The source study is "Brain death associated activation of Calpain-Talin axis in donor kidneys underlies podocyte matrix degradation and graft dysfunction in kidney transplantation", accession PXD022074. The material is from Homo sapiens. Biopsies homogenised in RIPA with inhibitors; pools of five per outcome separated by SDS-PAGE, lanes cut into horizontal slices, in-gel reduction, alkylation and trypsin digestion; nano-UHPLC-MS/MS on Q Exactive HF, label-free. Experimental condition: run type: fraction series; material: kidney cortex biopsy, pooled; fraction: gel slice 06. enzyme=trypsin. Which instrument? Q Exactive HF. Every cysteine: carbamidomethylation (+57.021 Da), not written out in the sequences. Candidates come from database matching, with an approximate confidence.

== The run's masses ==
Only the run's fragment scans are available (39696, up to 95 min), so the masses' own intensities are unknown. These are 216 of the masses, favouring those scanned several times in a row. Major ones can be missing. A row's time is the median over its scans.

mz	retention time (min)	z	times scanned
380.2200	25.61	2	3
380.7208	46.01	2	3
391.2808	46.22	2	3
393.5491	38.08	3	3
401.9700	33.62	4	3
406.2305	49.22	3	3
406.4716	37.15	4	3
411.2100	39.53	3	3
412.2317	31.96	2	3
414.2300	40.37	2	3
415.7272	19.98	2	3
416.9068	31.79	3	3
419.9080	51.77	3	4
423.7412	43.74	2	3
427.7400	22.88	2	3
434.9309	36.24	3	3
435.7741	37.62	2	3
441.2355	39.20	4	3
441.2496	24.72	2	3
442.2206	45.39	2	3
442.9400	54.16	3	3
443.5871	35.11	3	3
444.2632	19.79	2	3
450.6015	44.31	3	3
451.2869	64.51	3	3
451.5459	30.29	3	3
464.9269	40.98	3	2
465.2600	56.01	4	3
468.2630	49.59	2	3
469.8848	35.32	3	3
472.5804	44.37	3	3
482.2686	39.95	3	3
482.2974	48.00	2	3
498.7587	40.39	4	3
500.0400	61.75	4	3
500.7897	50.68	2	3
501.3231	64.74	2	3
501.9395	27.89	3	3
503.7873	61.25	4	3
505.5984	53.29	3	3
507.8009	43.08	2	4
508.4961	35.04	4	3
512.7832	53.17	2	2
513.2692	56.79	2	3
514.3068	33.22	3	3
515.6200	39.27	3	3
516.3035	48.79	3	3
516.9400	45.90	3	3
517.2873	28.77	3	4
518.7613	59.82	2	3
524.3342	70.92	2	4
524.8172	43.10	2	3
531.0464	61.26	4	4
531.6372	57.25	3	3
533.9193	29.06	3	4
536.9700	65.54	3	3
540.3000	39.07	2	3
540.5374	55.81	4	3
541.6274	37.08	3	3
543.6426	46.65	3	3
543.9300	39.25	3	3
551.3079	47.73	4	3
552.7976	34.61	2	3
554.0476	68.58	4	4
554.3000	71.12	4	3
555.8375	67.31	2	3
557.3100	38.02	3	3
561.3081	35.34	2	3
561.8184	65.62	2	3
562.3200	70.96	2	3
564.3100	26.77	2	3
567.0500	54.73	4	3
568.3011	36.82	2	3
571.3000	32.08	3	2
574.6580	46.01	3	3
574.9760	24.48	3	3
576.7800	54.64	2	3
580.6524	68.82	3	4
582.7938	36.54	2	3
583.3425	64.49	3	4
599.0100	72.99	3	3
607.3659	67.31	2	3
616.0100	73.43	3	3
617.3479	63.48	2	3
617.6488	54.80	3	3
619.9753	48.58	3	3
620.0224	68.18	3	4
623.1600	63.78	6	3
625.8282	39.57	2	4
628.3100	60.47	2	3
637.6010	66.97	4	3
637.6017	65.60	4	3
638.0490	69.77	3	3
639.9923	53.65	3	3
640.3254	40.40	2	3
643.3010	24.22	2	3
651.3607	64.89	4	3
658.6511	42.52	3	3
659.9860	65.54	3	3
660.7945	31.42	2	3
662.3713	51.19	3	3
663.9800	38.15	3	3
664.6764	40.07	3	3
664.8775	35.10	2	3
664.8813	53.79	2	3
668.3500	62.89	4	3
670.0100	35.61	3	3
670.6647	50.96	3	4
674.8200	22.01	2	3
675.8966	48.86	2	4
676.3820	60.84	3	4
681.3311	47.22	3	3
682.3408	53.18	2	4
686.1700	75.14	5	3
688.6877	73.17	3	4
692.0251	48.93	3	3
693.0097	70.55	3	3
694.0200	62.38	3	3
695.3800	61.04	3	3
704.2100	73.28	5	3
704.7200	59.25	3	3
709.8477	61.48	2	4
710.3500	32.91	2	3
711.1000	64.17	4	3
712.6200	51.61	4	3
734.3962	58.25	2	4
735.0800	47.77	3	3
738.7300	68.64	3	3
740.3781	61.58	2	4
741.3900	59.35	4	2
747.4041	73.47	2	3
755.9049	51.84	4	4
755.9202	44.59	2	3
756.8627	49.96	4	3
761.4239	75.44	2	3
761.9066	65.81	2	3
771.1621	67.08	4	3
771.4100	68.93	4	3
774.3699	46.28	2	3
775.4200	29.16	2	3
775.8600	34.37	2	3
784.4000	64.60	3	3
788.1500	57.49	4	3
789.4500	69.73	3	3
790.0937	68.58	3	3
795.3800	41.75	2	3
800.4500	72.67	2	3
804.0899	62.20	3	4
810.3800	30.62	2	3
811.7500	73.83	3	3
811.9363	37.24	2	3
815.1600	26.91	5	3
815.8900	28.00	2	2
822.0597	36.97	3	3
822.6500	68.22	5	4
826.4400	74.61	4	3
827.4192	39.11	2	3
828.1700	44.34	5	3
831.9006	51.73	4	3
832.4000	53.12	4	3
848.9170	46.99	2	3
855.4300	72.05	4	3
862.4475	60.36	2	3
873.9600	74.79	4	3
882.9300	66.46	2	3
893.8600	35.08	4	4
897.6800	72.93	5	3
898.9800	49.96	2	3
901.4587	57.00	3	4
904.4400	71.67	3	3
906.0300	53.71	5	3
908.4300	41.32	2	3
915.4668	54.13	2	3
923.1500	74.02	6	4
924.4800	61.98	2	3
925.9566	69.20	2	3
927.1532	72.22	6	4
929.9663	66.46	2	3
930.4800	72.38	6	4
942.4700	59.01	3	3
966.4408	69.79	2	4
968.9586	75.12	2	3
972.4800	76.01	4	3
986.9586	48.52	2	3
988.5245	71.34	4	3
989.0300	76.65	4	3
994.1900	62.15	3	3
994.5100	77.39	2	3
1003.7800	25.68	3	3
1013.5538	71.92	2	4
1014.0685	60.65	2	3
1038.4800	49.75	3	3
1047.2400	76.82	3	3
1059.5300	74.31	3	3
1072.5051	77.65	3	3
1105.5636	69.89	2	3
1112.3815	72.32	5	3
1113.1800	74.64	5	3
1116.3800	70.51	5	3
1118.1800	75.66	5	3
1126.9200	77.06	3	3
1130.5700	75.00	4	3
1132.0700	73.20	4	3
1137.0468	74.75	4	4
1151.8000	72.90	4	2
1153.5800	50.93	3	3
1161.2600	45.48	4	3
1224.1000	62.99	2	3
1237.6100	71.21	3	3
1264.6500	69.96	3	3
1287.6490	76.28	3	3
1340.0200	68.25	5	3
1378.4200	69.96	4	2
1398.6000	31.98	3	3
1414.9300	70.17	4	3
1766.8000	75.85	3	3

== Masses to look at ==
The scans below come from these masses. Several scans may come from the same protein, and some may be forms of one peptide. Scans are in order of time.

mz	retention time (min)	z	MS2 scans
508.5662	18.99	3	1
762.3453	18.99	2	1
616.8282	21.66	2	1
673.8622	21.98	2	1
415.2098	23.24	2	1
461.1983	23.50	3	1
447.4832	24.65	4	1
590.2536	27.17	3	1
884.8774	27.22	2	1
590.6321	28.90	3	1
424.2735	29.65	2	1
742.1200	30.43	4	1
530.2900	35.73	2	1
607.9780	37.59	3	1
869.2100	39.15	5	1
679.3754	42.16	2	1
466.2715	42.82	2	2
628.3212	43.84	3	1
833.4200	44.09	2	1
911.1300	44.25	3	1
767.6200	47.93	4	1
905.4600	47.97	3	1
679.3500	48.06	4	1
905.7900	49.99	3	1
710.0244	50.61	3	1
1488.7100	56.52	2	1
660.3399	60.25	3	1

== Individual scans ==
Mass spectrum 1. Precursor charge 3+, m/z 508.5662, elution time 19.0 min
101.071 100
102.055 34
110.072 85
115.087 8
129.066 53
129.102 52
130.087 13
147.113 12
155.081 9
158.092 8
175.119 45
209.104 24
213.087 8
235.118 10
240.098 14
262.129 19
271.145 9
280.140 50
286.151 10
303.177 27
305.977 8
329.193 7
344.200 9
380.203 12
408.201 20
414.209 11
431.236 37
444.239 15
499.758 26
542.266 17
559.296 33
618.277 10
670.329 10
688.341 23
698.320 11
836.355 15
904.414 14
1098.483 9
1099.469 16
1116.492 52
Sequence: GAAAHPDSEEQQQR (99%)
From: Talin-1 (TLN1, Q9Y490)
Peak assignments:
175.12,y1 +R
303.18,y2 +Q
431.24,y3 +Q
559.30,y4 +Q
688.34,y5 +E
904.41,y7 +SE
1116.49,y9 +PD
698.32,y12^2 +AAH
129.07,b2 +GA
408.20,b5 +AAH
836.36,b9
158.09,y1-NH3
286.15,y2-NH3
414.21,y3-NH3
542.27,y4-NH3
670.33,y5-H2O
1098.48,y9-H2O
1099.47,y9-NH3
618.28,y10-H2O^2
101.07,a2
380.20,a5
209.10,internal AH
213.09,internal PD
235.12,internal HP
280.14,internal AAH
102.06,imm E
110.07,imm H

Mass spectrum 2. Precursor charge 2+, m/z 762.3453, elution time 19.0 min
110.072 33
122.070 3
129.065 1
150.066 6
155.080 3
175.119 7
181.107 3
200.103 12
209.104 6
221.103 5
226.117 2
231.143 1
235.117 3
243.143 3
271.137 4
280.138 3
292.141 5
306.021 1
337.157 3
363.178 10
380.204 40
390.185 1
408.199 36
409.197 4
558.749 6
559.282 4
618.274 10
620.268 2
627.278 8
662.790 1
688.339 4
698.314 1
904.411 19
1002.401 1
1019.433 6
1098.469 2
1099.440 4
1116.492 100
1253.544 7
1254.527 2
Same neutral mass as scan 1, in a different charge state and at about the same time. Shared peaks include that scan's b2, b5, y1, y5, y7, y9 and y12^2.
Sequence: GAAAHPDSEEQQQR (99%)
From: Talin-1 (TLN1, Q9Y490)
Peak assignments:
175.12,y1 +R
688.34,y5
904.41,y7 +SE
1019.43,y8 +D
1116.49,y9 +P
558.75,y9^2
1253.54,y10 +H
627.28,y10^2
662.79,y11^2 +A
698.31,y12^2 +A
129.07,b2 +GA
200.10,b3 +A
271.14,b4 +A
408.20,b5 +H
1002.40,y8-NH3
1098.47,y9-H2O
618.27,y10-H2O^2
390.19,b5-H2O
243.14,a4
380.20,a5
181.11,internal AH-CO
209.10,internal AH
235.12,internal HP
280.14,internal AAH
110.07,imm H

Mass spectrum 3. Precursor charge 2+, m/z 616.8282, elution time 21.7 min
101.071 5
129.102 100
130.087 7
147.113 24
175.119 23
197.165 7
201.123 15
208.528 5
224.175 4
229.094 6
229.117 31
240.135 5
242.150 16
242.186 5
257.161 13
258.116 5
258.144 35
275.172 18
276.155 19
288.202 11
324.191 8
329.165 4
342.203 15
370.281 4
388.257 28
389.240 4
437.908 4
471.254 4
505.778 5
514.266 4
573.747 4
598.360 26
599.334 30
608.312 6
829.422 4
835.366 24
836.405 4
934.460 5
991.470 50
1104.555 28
Sequence: KLSTQGQVDEK (85%)
From: Serine/threonine-protein kinase SMG1 (SMG1, Q96Q15)
Peak assignments:
147.11,y1 +K
276.16,y2 +E
991.47,y9
1104.56,y10 +L
242.19,b2 +KL
129.10,y1-H2O
130.09,y1-NH3
258.14,y2-H2O
329.17,y6-H2O^2
224.18,b2-H2O
608.31,precursor-NH3^2
101.07,imm Q

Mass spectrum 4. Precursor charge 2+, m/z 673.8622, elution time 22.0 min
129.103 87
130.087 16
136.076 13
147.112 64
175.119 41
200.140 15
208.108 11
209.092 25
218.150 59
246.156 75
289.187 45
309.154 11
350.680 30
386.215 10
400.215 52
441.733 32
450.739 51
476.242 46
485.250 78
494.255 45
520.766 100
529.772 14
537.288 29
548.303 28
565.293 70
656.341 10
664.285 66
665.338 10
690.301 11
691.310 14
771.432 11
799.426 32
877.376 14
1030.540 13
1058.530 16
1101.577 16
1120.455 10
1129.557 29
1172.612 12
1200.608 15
Sequence: RVSGHYVTSAAAK (99%)
From: Cordon-bleu protein-like 1 (COBLL1, Q53SF7)
Peak assignments:
147.11,y1 +K
218.15,y2 +A
289.19,y3 +A
548.30,y6 +TSA
537.29,b5
350.68,b6^2 +Y
799.43,b7 +V
400.22,b7^2
450.74,b8^2 +T
494.26,b9^2 +S
1058.53,b10 +A
529.77,b10^2
1129.56,b11 +A
565.29,b11^2
1200.61,b12 +A
129.10,y1-H2O
130.09,y1-NH3
200.14,y2-H2O
1172.61,y12-H2O
441.73,b8-H2O^2
485.25,b9-H2O^2
520.77,b10-H2O^2
1030.54,a10
1101.58,a11
665.34,precursor-NH3^2
136.08,imm Y

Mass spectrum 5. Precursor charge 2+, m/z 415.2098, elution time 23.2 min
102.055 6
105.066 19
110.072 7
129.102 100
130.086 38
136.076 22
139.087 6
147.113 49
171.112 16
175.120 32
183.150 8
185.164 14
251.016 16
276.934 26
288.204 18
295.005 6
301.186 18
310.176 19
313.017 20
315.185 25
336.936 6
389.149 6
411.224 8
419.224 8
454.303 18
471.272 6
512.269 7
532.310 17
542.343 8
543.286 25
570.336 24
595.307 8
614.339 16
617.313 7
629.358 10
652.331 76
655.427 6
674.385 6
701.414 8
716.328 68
Sequence: IGM(ox)TTYK (99%)
From: Cordon-bleu protein-like 1 (COBLL1, Q53SF7)
Peak assignments:
147.11,y1 +K
310.18,y2 +Y
411.22,y3 +T
512.27,y4 +T
716.33,y6 +GM(ox)
171.11,b2 +IG
129.10,y1-H2O
130.09,y1-NH3
595.31,y5-CH4SO
652.33,y6-CH4SO
136.08,imm Y

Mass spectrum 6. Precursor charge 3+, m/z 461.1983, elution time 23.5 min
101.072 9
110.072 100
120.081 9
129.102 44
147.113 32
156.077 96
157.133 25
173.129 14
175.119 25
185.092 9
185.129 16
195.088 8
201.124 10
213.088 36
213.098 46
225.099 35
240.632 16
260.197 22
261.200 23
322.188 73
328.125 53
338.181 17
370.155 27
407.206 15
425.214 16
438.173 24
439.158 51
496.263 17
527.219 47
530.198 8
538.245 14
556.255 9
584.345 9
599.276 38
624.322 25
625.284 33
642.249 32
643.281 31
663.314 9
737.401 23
Sequence: LSHSMSPDAQDGH (99%)
From: Cordon-bleu protein-like 1 (COBLL1, Q53SF7)
Peak assignments:
156.08,y1 +H
213.10,y2 +G
328.13,y3 +D
527.22,y5 +AQ
642.25,y6 +D
370.16,y7^2 +P
201.12,b2 +LS
338.18,b3 +H
425.21,b4 +S
556.26,b5 +M
643.28,b6 +S
195.09,y2-H2O
438.17,y4-H2O
439.16,y4-NH3
407.21,b4-H2O
538.25,b5-H2O
173.13,a2
185.09,internal SP
213.09,internal PD
225.10,internal SH
101.07,imm Q
110.07,imm H

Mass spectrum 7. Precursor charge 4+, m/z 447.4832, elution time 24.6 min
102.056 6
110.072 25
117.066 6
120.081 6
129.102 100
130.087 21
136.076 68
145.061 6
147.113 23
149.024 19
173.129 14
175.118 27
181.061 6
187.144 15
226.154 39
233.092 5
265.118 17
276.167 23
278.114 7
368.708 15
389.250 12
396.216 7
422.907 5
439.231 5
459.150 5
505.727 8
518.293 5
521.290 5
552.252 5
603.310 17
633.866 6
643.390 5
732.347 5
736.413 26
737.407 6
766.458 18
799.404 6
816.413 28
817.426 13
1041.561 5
Sequence: QDYNPKPKPSNEITR (99%)
From: Cordon-bleu protein-like 1 (COBLL1, Q53SF7)
Peak assignments:
175.12,y1 +R
276.17,y2 +T
389.25,y3 +I
518.29,y4 +E
816.41,y7 +PSN
1041.56,y9 +PK
521.29,y9^2
633.87,y11^2 +PK
422.91,y11^3
799.40,y7-NH3
102.06,imm E
136.08,imm Y

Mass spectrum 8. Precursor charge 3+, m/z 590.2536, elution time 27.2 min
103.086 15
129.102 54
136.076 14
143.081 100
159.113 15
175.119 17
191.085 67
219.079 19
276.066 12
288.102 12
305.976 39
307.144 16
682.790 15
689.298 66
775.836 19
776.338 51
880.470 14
Sequence: SMSVDETDKSPCEAGR (90%)
From: Cordon-bleu protein-like 1 (COBLL1, Q53SF7)
Peak assignments:
175.12,y1 +R
689.30,y6
776.34,y7 +S
682.79,y12^2
775.84,y14^2 +SV
219.08,b2 +SM
288.10,b3-H2O
191.09,a2

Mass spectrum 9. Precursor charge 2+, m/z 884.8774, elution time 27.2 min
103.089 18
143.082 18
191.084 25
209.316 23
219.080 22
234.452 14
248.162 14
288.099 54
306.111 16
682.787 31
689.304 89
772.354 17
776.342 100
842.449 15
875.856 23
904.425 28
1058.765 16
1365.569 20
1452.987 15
Same neutral mass as scan 8, at another charge and at about the same time. Recurring here: scan 8's b2, y6, y7 and y12^2.
Sequence: SMSVDETDKSPCEAGR (90%)
From: Cordon-bleu protein-like 1 (COBLL1, Q53SF7)
Peak assignments:
689.30,y6
776.34,y7 +S
904.43,y8 +K
682.79,y12^2
219.08,b2 +SM
306.11,b3 +S
288.10,b3-H2O
191.08,a2
875.86,precursor-H2O^2

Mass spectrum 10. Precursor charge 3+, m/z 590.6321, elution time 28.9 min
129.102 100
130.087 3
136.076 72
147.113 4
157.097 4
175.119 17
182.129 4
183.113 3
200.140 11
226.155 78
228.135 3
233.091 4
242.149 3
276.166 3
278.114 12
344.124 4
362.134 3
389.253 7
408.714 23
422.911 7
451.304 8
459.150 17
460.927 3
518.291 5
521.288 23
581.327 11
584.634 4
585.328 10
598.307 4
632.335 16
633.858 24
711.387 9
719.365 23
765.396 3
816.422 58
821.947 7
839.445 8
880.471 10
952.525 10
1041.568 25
Compared with scan 7, this peptide measures about 17.03 Da lighter. The peaks in common include that scan's y1, y2, y3, y4, y7, y9, y9^2 and y11^2.
Sequence: (pyro)-QDYNPKPKPSNEITR (99%)
From: Cordon-bleu protein-like 1 (COBLL1, Q53SF7)
Peak assignments:
175.12,y1 +R
276.17,y2 +T
389.25,y3 +I
518.29,y4 +E
632.34,y5 +N
719.37,y6 +S
816.42,y7 +P
408.71,y7^2
1041.57,y9 +PK
521.29,y9^2
585.33,y10^2 +K
633.86,y11^2 +P
460.93,y12^3 +N
362.13,a3
584.63,precursor-H2O^3
226.16,internal PK
278.11,internal YN
451.30,internal PKPK
136.08,imm Y

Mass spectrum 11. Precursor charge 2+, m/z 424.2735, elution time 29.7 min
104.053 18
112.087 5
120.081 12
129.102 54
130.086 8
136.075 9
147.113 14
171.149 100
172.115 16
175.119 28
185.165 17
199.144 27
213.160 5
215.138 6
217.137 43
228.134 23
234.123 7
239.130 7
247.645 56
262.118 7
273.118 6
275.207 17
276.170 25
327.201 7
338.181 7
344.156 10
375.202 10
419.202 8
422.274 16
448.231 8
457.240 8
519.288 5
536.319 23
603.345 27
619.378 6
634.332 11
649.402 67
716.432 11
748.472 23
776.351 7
Sequence: VVINFKK (99%)
From: Cordon-bleu protein-like 1 (COBLL1, Q53SF7)
Peak assignments:
147.11,y1 +K
275.21,y2 +K
422.27,y3 +F
536.32,y4 +N
649.40,y5 +I
748.47,y6 +V
199.14,b2 +VV
129.10,y1-H2O
130.09,y1-NH3
519.29,y4-NH3
171.15,a2
185.17,internal VI-CO
213.16,internal VI
228.13,internal IN
234.12,internal NF-CO
262.12,internal NF
276.17,internal FK
327.20,internal VIN
375.20,internal INF
120.08,imm F

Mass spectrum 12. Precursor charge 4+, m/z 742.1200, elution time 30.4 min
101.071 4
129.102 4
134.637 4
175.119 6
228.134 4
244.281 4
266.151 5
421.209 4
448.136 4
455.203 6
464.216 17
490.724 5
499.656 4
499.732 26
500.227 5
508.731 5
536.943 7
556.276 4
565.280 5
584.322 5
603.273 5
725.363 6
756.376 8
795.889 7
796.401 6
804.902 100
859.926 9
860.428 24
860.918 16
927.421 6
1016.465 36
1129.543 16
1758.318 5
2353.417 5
Sequence: ERTESPSASALVQPPANTEEGKTHSVNK as its M+1 isotope (55%) or ERTESPSASALVQ(deam)PPANTEEGKTHSVNK (5%)
From: Cordon-bleu protein-like 1 (COBLL1, Q53SF7), if the peptide is right
Peak assignments (top candidate):
584.32,y5
756.38,y14^2
804.90,y15^2 +P
536.94,y15^3
603.27,b5
1016.47,b10
508.73,b10^2
1129.54,b11 +L
565.28,b11^2
129.10,y1-H2O
795.89,y15-H2O^2
796.40,y15-NH3^2
860.43,y16-NH3^2
927.42,b9-H2O
464.22,b9-H2O^2
499.73,b10-H2O^2
500.23,b10-NH3^2
556.28,b11-H2O^2
859.93,b17-NH3^2
228.13,internal VQ
266.15,internal PPA
101.07,imm Q

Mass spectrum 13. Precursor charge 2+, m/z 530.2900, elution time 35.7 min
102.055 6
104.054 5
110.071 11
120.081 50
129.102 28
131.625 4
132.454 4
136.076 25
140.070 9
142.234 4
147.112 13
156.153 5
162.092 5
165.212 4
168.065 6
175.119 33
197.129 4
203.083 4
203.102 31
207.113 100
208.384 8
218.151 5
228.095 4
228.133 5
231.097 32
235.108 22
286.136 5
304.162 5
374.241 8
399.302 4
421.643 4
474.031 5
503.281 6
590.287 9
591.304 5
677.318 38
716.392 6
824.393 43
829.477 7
Sequence: TEINVEGVAK (99%)
From: Cordon-bleu protein-like 1 (COBLL1, Q53SF7)
Peak assignments:
147.11,y1 +K
218.15,y2 +A
374.24,y4 +GV
503.28,y5 +E
716.39,y7 +NV
829.48,y8 +I
231.10,b2 +TE
129.10,y1-H2O
203.10,a2
102.06,imm E

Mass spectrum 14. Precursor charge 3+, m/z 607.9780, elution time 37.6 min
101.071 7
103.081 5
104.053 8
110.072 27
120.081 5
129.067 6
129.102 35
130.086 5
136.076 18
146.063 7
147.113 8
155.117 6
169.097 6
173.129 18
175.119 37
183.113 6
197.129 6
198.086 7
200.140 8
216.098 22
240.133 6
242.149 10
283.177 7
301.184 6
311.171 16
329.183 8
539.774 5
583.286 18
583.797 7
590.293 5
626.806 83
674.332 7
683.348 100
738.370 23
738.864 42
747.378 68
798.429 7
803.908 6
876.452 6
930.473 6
Sequence: AGSLQLSSMSAGNSSLRR (90%)
From: Cordon-bleu protein-like 1 (COBLL1, Q53SF7)
Peak assignments:
175.12,y1 +R
539.77,y10^2
583.29,y11^2 +S
626.81,y12^2 +S
683.35,y13^2 +L
747.38,y14^2 +Q
129.07,b2 +AG
216.10,b3 +S
329.18,b4 +L
930.47,y9-NH3
738.37,y14-H2O^2
738.86,y14-NH3^2
198.09,b3-H2O
311.17,b4-H2O
101.07,a2
242.15,internal LQ
104.05,imm M

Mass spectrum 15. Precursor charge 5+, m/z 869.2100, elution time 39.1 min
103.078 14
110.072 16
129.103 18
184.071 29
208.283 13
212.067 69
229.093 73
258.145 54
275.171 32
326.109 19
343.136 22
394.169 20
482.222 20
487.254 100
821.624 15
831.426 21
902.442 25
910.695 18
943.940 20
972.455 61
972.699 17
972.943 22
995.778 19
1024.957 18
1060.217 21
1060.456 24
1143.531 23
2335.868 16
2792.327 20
Sequence: NNNIDMEVERPSNSEAHETDTAISYKENHLAASSVPDQK as its M+1 isotope (45%) or NNNIDMEVERPSNSEAHETDTAISYKEN(deam)HLAASSVPDQK (5%) or NNNIDMEVERPSN(deam)SEAHETDTAISYKENHLAASSVPDQK (5%)
From: Cordon-bleu protein-like 1 (COBLL1, Q53SF7), if the peptide is right
Peak assignments (top candidate):
275.17,y2 +QK
487.25,y4 +PD
831.43,y8
902.44,y9 +A
229.09,b2 +NN
343.14,b3 +N
129.10,y1-H2O
258.15,y2-NH3
212.07,b2-NH3
326.11,b3-NH3
1024.96,b18-H2O^2
110.07,imm H

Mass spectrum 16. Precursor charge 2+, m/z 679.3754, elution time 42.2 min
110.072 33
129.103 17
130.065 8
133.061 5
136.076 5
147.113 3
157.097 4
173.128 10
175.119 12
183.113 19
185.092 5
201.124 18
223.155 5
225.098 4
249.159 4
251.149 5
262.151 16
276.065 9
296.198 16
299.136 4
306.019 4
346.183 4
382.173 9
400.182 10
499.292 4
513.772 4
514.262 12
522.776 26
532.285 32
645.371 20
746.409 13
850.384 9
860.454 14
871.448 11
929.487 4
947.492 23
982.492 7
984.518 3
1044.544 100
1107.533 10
Sequence: VTIPSNTISVNGR (99%)
From: Cordon-bleu protein-like 1 (COBLL1, Q53SF7)
Peak assignments:
175.12,y1 +R
346.18,y3 +NG
532.29,y5 +SV
645.37,y6 +I
860.45,y8 +NT
947.49,y9 +S
1044.54,y10 +P
522.78,y10^2
201.12,b2 +VT
929.49,y9-H2O
513.77,y10-H2O^2
514.26,y10-NH3^2
183.11,b2-H2O
296.20,b3-H2O
173.13,a2
157.10,internal PS-CO
185.09,internal PS
299.14,internal PSN
400.18,internal PSNT

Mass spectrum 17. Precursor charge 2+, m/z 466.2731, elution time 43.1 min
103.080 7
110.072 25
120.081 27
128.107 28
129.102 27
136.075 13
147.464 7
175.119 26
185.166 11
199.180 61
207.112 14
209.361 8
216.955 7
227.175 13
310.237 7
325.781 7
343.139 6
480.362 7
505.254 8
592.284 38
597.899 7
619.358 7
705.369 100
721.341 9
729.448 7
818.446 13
Sequence: IIISCLGR (99%)
From: Solute carrier family 22 member 2 (SLC22A2, O15244)
Peak assignments:
175.12,y1 +R
505.25,y4 +CLG
592.28,y5 +S
705.37,y6 +I
818.45,y7 +I
227.18,b2 +II
199.18,a2

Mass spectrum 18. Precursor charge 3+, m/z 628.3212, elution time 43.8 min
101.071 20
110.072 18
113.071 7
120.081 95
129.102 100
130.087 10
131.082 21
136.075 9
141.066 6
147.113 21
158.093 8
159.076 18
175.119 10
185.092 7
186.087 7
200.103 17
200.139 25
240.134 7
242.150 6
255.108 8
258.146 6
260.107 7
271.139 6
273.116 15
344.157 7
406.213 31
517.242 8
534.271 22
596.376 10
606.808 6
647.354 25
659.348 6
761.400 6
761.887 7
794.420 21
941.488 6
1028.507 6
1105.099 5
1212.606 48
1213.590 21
Sequence: ASNAQAKPSSFFLQMQK (99%)
From: Cordon-bleu protein-like 1 (COBLL1, Q53SF7)
Peak assignments:
147.11,y1 +K
406.21,y3 +MQ
534.27,y4 +Q
647.35,y5 +L
794.42,y6 +F
941.49,y7 +F
1212.61,y10 +PSS
606.81,y10^2
159.08,b2 +AS
273.12,b3 +N
344.16,b4 +A
129.10,y1-H2O
130.09,y1-NH3
258.15,y2-NH3
517.24,y4-NH3
761.40,y13-H2O^2
761.89,y13-NH3^2
141.07,b2-H2O
255.11,b3-H2O
131.08,a2
158.09,internal NA-CO
185.09,internal PS
186.09,internal NA
200.10,internal AQ
200.14,internal AK
242.15,internal LQ
260.11,internal QM
271.14,internal AQA
101.07,imm Q
120.08,imm F

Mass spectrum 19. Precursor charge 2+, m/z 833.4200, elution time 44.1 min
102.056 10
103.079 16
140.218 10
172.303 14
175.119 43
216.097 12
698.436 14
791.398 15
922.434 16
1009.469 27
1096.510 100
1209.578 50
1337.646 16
Sequence: AGSLQLSSMSAGNSSLR (90%)
From: Cordon-bleu protein-like 1 (COBLL1, Q53SF7)
Peak assignments:
175.12,y1 +R
791.40,y8
922.43,y9 +M
1009.47,y10 +S
1096.51,y11 +S
1209.58,y12 +L
1337.65,y13 +Q
216.10,b3 +AGS

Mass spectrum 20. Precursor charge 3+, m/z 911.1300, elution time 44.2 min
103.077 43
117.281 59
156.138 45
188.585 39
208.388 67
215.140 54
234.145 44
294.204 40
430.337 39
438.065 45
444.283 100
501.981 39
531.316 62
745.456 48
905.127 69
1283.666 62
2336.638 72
Sequence: ELTNKEAERDM(ox)LPSPEQTLSPLSK as its M+2 isotope (50%)
From: Cordon-bleu protein-like 1 (COBLL1, Q53SF7), if the peptide is right
Peak assignments:
234.15,y2 +SK
444.28,y4 +PL
531.32,y5 +S
745.46,y7 +TL
1283.67,y12
215.14,a2

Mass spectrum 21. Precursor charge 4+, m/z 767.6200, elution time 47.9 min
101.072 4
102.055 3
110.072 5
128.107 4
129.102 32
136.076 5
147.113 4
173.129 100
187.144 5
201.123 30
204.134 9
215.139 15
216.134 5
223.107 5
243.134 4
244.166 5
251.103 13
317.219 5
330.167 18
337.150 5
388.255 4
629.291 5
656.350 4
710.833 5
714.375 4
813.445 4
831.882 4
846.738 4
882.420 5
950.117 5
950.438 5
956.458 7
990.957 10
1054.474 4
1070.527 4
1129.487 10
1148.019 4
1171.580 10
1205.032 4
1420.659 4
Sequence: SLEISKDWQSETIEYKDDQDMHALGK as its M+1 isotope (98%)
From: Cordon-bleu protein-like 1 (COBLL1, Q53SF7)
Peak assignments:
147.11,y1 +K
204.13,y2 +G
317.22,y3 +L
388.26,y4 +A
656.35,y6 +MH
1129.49,y10
629.29,y11^2 +K
1420.66,y12 +Y
710.83,y12^2
831.88,y14^2 +IE
882.42,y15^2 +T
1054.47,y18^2 +QSE
1205.03,y20^2 +DW
201.12,b2 +SL
330.17,b3 +E
129.10,y1-H2O
1070.53,b9-NH3
173.13,a2
187.14,internal TI-CO
215.14,internal TI
216.13,internal SK
243.13,internal LE
101.07,imm Q
102.06,imm E
110.07,imm H
136.08,imm Y

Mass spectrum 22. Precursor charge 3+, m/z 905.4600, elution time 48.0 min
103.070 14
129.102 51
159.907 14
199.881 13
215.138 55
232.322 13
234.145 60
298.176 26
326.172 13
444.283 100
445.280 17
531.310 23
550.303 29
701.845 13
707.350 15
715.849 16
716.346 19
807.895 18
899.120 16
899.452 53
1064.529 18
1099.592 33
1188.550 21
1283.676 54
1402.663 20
Sequence: ELTNKEAERDMLPSPEQTLSPLSK as its M+1 isotope (90%)
From: Cordon-bleu protein-like 1 (COBLL1, Q53SF7)
Peak assignments:
234.15,y2 +SK
444.28,y4 +PL
531.31,y5 +S
1099.59,y10
550.30,y10^2
1283.68,y12 +PS
1064.53,y19^2
715.85,b12^2
807.90,b14^2 +PS
129.10,y1-H2O
326.17,b3-H2O
707.35,b12-NH3^2
215.14,a2
899.12,precursor-H2O^3
899.45,precursor-NH3^3
298.18,internal LPS
716.35,b12^2 isotope

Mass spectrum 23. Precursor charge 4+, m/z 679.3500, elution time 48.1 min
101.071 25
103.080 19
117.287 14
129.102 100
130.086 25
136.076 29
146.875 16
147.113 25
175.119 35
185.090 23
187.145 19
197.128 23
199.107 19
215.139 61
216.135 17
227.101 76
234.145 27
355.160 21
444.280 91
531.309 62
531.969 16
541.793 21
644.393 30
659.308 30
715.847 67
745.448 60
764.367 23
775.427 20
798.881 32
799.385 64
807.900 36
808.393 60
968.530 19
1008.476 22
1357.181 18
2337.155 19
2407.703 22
Sequence: ELTNKEAERDMLPSPEQTLSPLSK as its M+1 isotope (90%)
From: Cordon-bleu protein-like 1 (COBLL1, Q53SF7)
Peak assignments:
147.11,y1 +K
234.15,y2 +S
444.28,y4 +PL
531.31,y5 +S
644.39,y6 +L
745.45,y7 +T
659.31,b11^2
715.85,b12^2 +L
764.37,b13^2 +P
807.90,b14^2 +S
129.10,y1-H2O
130.09,y1-NH3
216.14,y2-H2O
541.79,y10-NH3^2
798.88,b14-H2O^2
799.39,b14-NH3^2
215.14,a2
1357.18,precursor^2
185.09,internal PS
199.11,internal PE-CO
227.10,internal PE
355.16,internal PEQ
101.07,imm Q

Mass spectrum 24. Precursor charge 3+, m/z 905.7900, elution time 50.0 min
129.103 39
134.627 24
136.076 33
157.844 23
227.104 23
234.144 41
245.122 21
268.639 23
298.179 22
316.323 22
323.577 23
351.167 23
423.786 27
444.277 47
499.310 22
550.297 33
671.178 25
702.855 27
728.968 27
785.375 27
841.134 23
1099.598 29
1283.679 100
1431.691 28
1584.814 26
Sequence: ELTN(deam)KEAERDMLPSPEQTLSPLSK as its M+1 isotope (55%)
From: Cordon-bleu protein-like 1 (COBLL1, Q53SF7), if the peptide is right
Peak assignments:
234.14,y2 +SK
444.28,y4 +PL
1099.60,y10
550.30,y10^2
1283.68,y12 +PS
1431.69,b12
129.10,y1-H2O

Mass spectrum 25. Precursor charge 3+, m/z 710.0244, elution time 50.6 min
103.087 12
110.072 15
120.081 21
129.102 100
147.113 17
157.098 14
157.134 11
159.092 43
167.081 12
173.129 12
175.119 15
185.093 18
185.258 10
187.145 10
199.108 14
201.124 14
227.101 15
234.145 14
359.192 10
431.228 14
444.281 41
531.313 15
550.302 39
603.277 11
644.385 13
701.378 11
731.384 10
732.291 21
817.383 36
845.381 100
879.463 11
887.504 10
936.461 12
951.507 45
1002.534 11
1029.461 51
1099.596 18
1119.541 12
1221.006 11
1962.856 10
Sequence: EAERDMLPSPEQTLSPLSK (90%)
From: Cordon-bleu protein-like 1 (COBLL1, Q53SF7)
Peak assignments:
147.11,y1 +K
234.15,y2 +S
444.28,y4 +PL
531.31,y5 +S
1099.60,y10
550.30,y10^2
732.29,b6
845.38,b7 +L
1029.46,b9 +PS
129.10,y1-H2O
817.38,a7

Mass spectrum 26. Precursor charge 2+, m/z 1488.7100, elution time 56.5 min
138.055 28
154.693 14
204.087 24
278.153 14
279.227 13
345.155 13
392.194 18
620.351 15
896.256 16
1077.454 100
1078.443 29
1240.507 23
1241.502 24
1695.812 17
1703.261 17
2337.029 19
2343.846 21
Sequence: SLGPNQENVVQNEIIVYPENTEDNMK as its M+2 isotope (30%) or SLGPNQEN(deam)VVQNEIIVYPENTEDNMK as its M+1 isotope (5%) or SLGPNQENVVQN(deam)EIIVYPENTEDNMK as its M+1 isotope (5%) or SLGPN(deam)QENVVQNEIIVYPENTEDNMK as its M+1 isotope (5%)
From: Cordon-bleu protein-like 1 (COBLL1, Q53SF7), if the peptide is right
Peak assignments (top candidate):
278.15,y2 +MK
392.19,y3 +N
1077.45,y9
1240.51,y10 +Y
1241.50,y10 isotope

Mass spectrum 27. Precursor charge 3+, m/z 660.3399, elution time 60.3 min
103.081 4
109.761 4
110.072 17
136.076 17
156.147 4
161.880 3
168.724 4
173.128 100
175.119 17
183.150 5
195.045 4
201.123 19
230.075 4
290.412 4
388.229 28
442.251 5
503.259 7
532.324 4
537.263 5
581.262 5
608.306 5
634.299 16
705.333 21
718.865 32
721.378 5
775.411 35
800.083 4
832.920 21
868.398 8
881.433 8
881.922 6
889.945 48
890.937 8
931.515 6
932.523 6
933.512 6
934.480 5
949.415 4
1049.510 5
Sequence: SLNDLGLRELYAMDVNR (99%)
From: Cordon-bleu protein-like 1 (COBLL1, Q53SF7)
Peak assignments:
175.12,y1 +R
388.23,y3 +VN
503.26,y4 +D
634.30,y5 +M
705.33,y6 +A
868.40,y7 +Y
718.87,y12^2
775.41,y13^2 +L
832.92,y14^2 +D
889.95,y15^2 +N
201.12,b2 +SL
881.43,y15-NH3^2
173.13,a2
230.08,internal ND
136.08,imm Y

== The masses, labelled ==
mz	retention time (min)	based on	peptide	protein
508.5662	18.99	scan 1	GAAAHPDSEEQQQR	TLN1
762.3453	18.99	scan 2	GAAAHPDSEEQQQR	TLN1
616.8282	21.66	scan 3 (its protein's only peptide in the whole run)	KLSTQGQVDEK	SMG1 (rests on one peptide)
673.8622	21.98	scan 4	RVSGHYVTSAAAK	COBLL1
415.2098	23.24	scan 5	IGM(ox)TTYK	COBLL1
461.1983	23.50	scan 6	LSHSMSPDAQDGH	COBLL1
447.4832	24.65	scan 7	QDYNPKPKPSNEITR	COBLL1
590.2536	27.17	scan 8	SMSVDETDKSPCEAGR	COBLL1
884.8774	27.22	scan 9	SMSVDETDKSPCEAGR	COBLL1
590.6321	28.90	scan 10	(pyro)-QDYNPKPKPSNEITR	COBLL1
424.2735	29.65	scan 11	VVINFKK	COBLL1
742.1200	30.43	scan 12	ERTESPSASALVQPPANTEEGKTHSVNK as its M+1 isotope (uncertain)	COBLL1, if the peptide is right
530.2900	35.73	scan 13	TEINVEGVAK	COBLL1
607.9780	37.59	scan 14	AGSLQLSSMSAGNSSLRR	COBLL1
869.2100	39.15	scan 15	NNNIDMEVERPSNSEAHETDTAISYKENHLAASSVPDQK as its M+1 isotope (only a guess)	COBLL1, if the peptide is right
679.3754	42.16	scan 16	VTIPSNTISVNGR	COBLL1
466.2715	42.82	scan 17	IIISCLGR	SLC22A2
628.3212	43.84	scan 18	ASNAQAKPSSFFLQMQK	COBLL1
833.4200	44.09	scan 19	AGSLQLSSMSAGNSSLR	COBLL1
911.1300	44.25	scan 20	ELTNKEAERDM(ox)LPSPEQTLSPLSK as its M+2 isotope (only a guess)	COBLL1, if the peptide is right
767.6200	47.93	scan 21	SLEISKDWQSETIEYKDDQDMHALGK as its M+1 isotope	COBLL1
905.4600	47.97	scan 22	ELTNKEAERDMLPSPEQTLSPLSK as its M+1 isotope	COBLL1
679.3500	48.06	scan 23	ELTNKEAERDMLPSPEQTLSPLSK as its M+1 isotope	COBLL1
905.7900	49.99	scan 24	ELTN(deam)KEAERDMLPSPEQTLSPLSK as its M+1 isotope (uncertain)	COBLL1, if the peptide is right
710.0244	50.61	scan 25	EAERDMLPSPEQTLSPLSK	COBLL1
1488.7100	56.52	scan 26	SLGPNQENVVQNEIIVYPENTEDNMK as its M+2 isotope (only a guess)	COBLL1, if the peptide is right
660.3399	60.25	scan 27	SLNDLGLRELYAMDVNR	COBLL1

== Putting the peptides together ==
- Scans 4, 5, 6, 7, 8, 9, 10, 11, 13, 14, 16, 18, 19, 21, 22, 23, 25 and 27: 15 peptides of Cordon-bleu protein-like 1 (COBLL1, Q53SF7). These scans cover residues 149-155, 204-220, 324-339, 342-359, 542-551, 709-723, 729-735, 741-766, 857-886, 898-921, 1101-1113 and 1116-1128 of its 1128 residues. Scans 12, 15, 20, 24 and 26 may belong here too.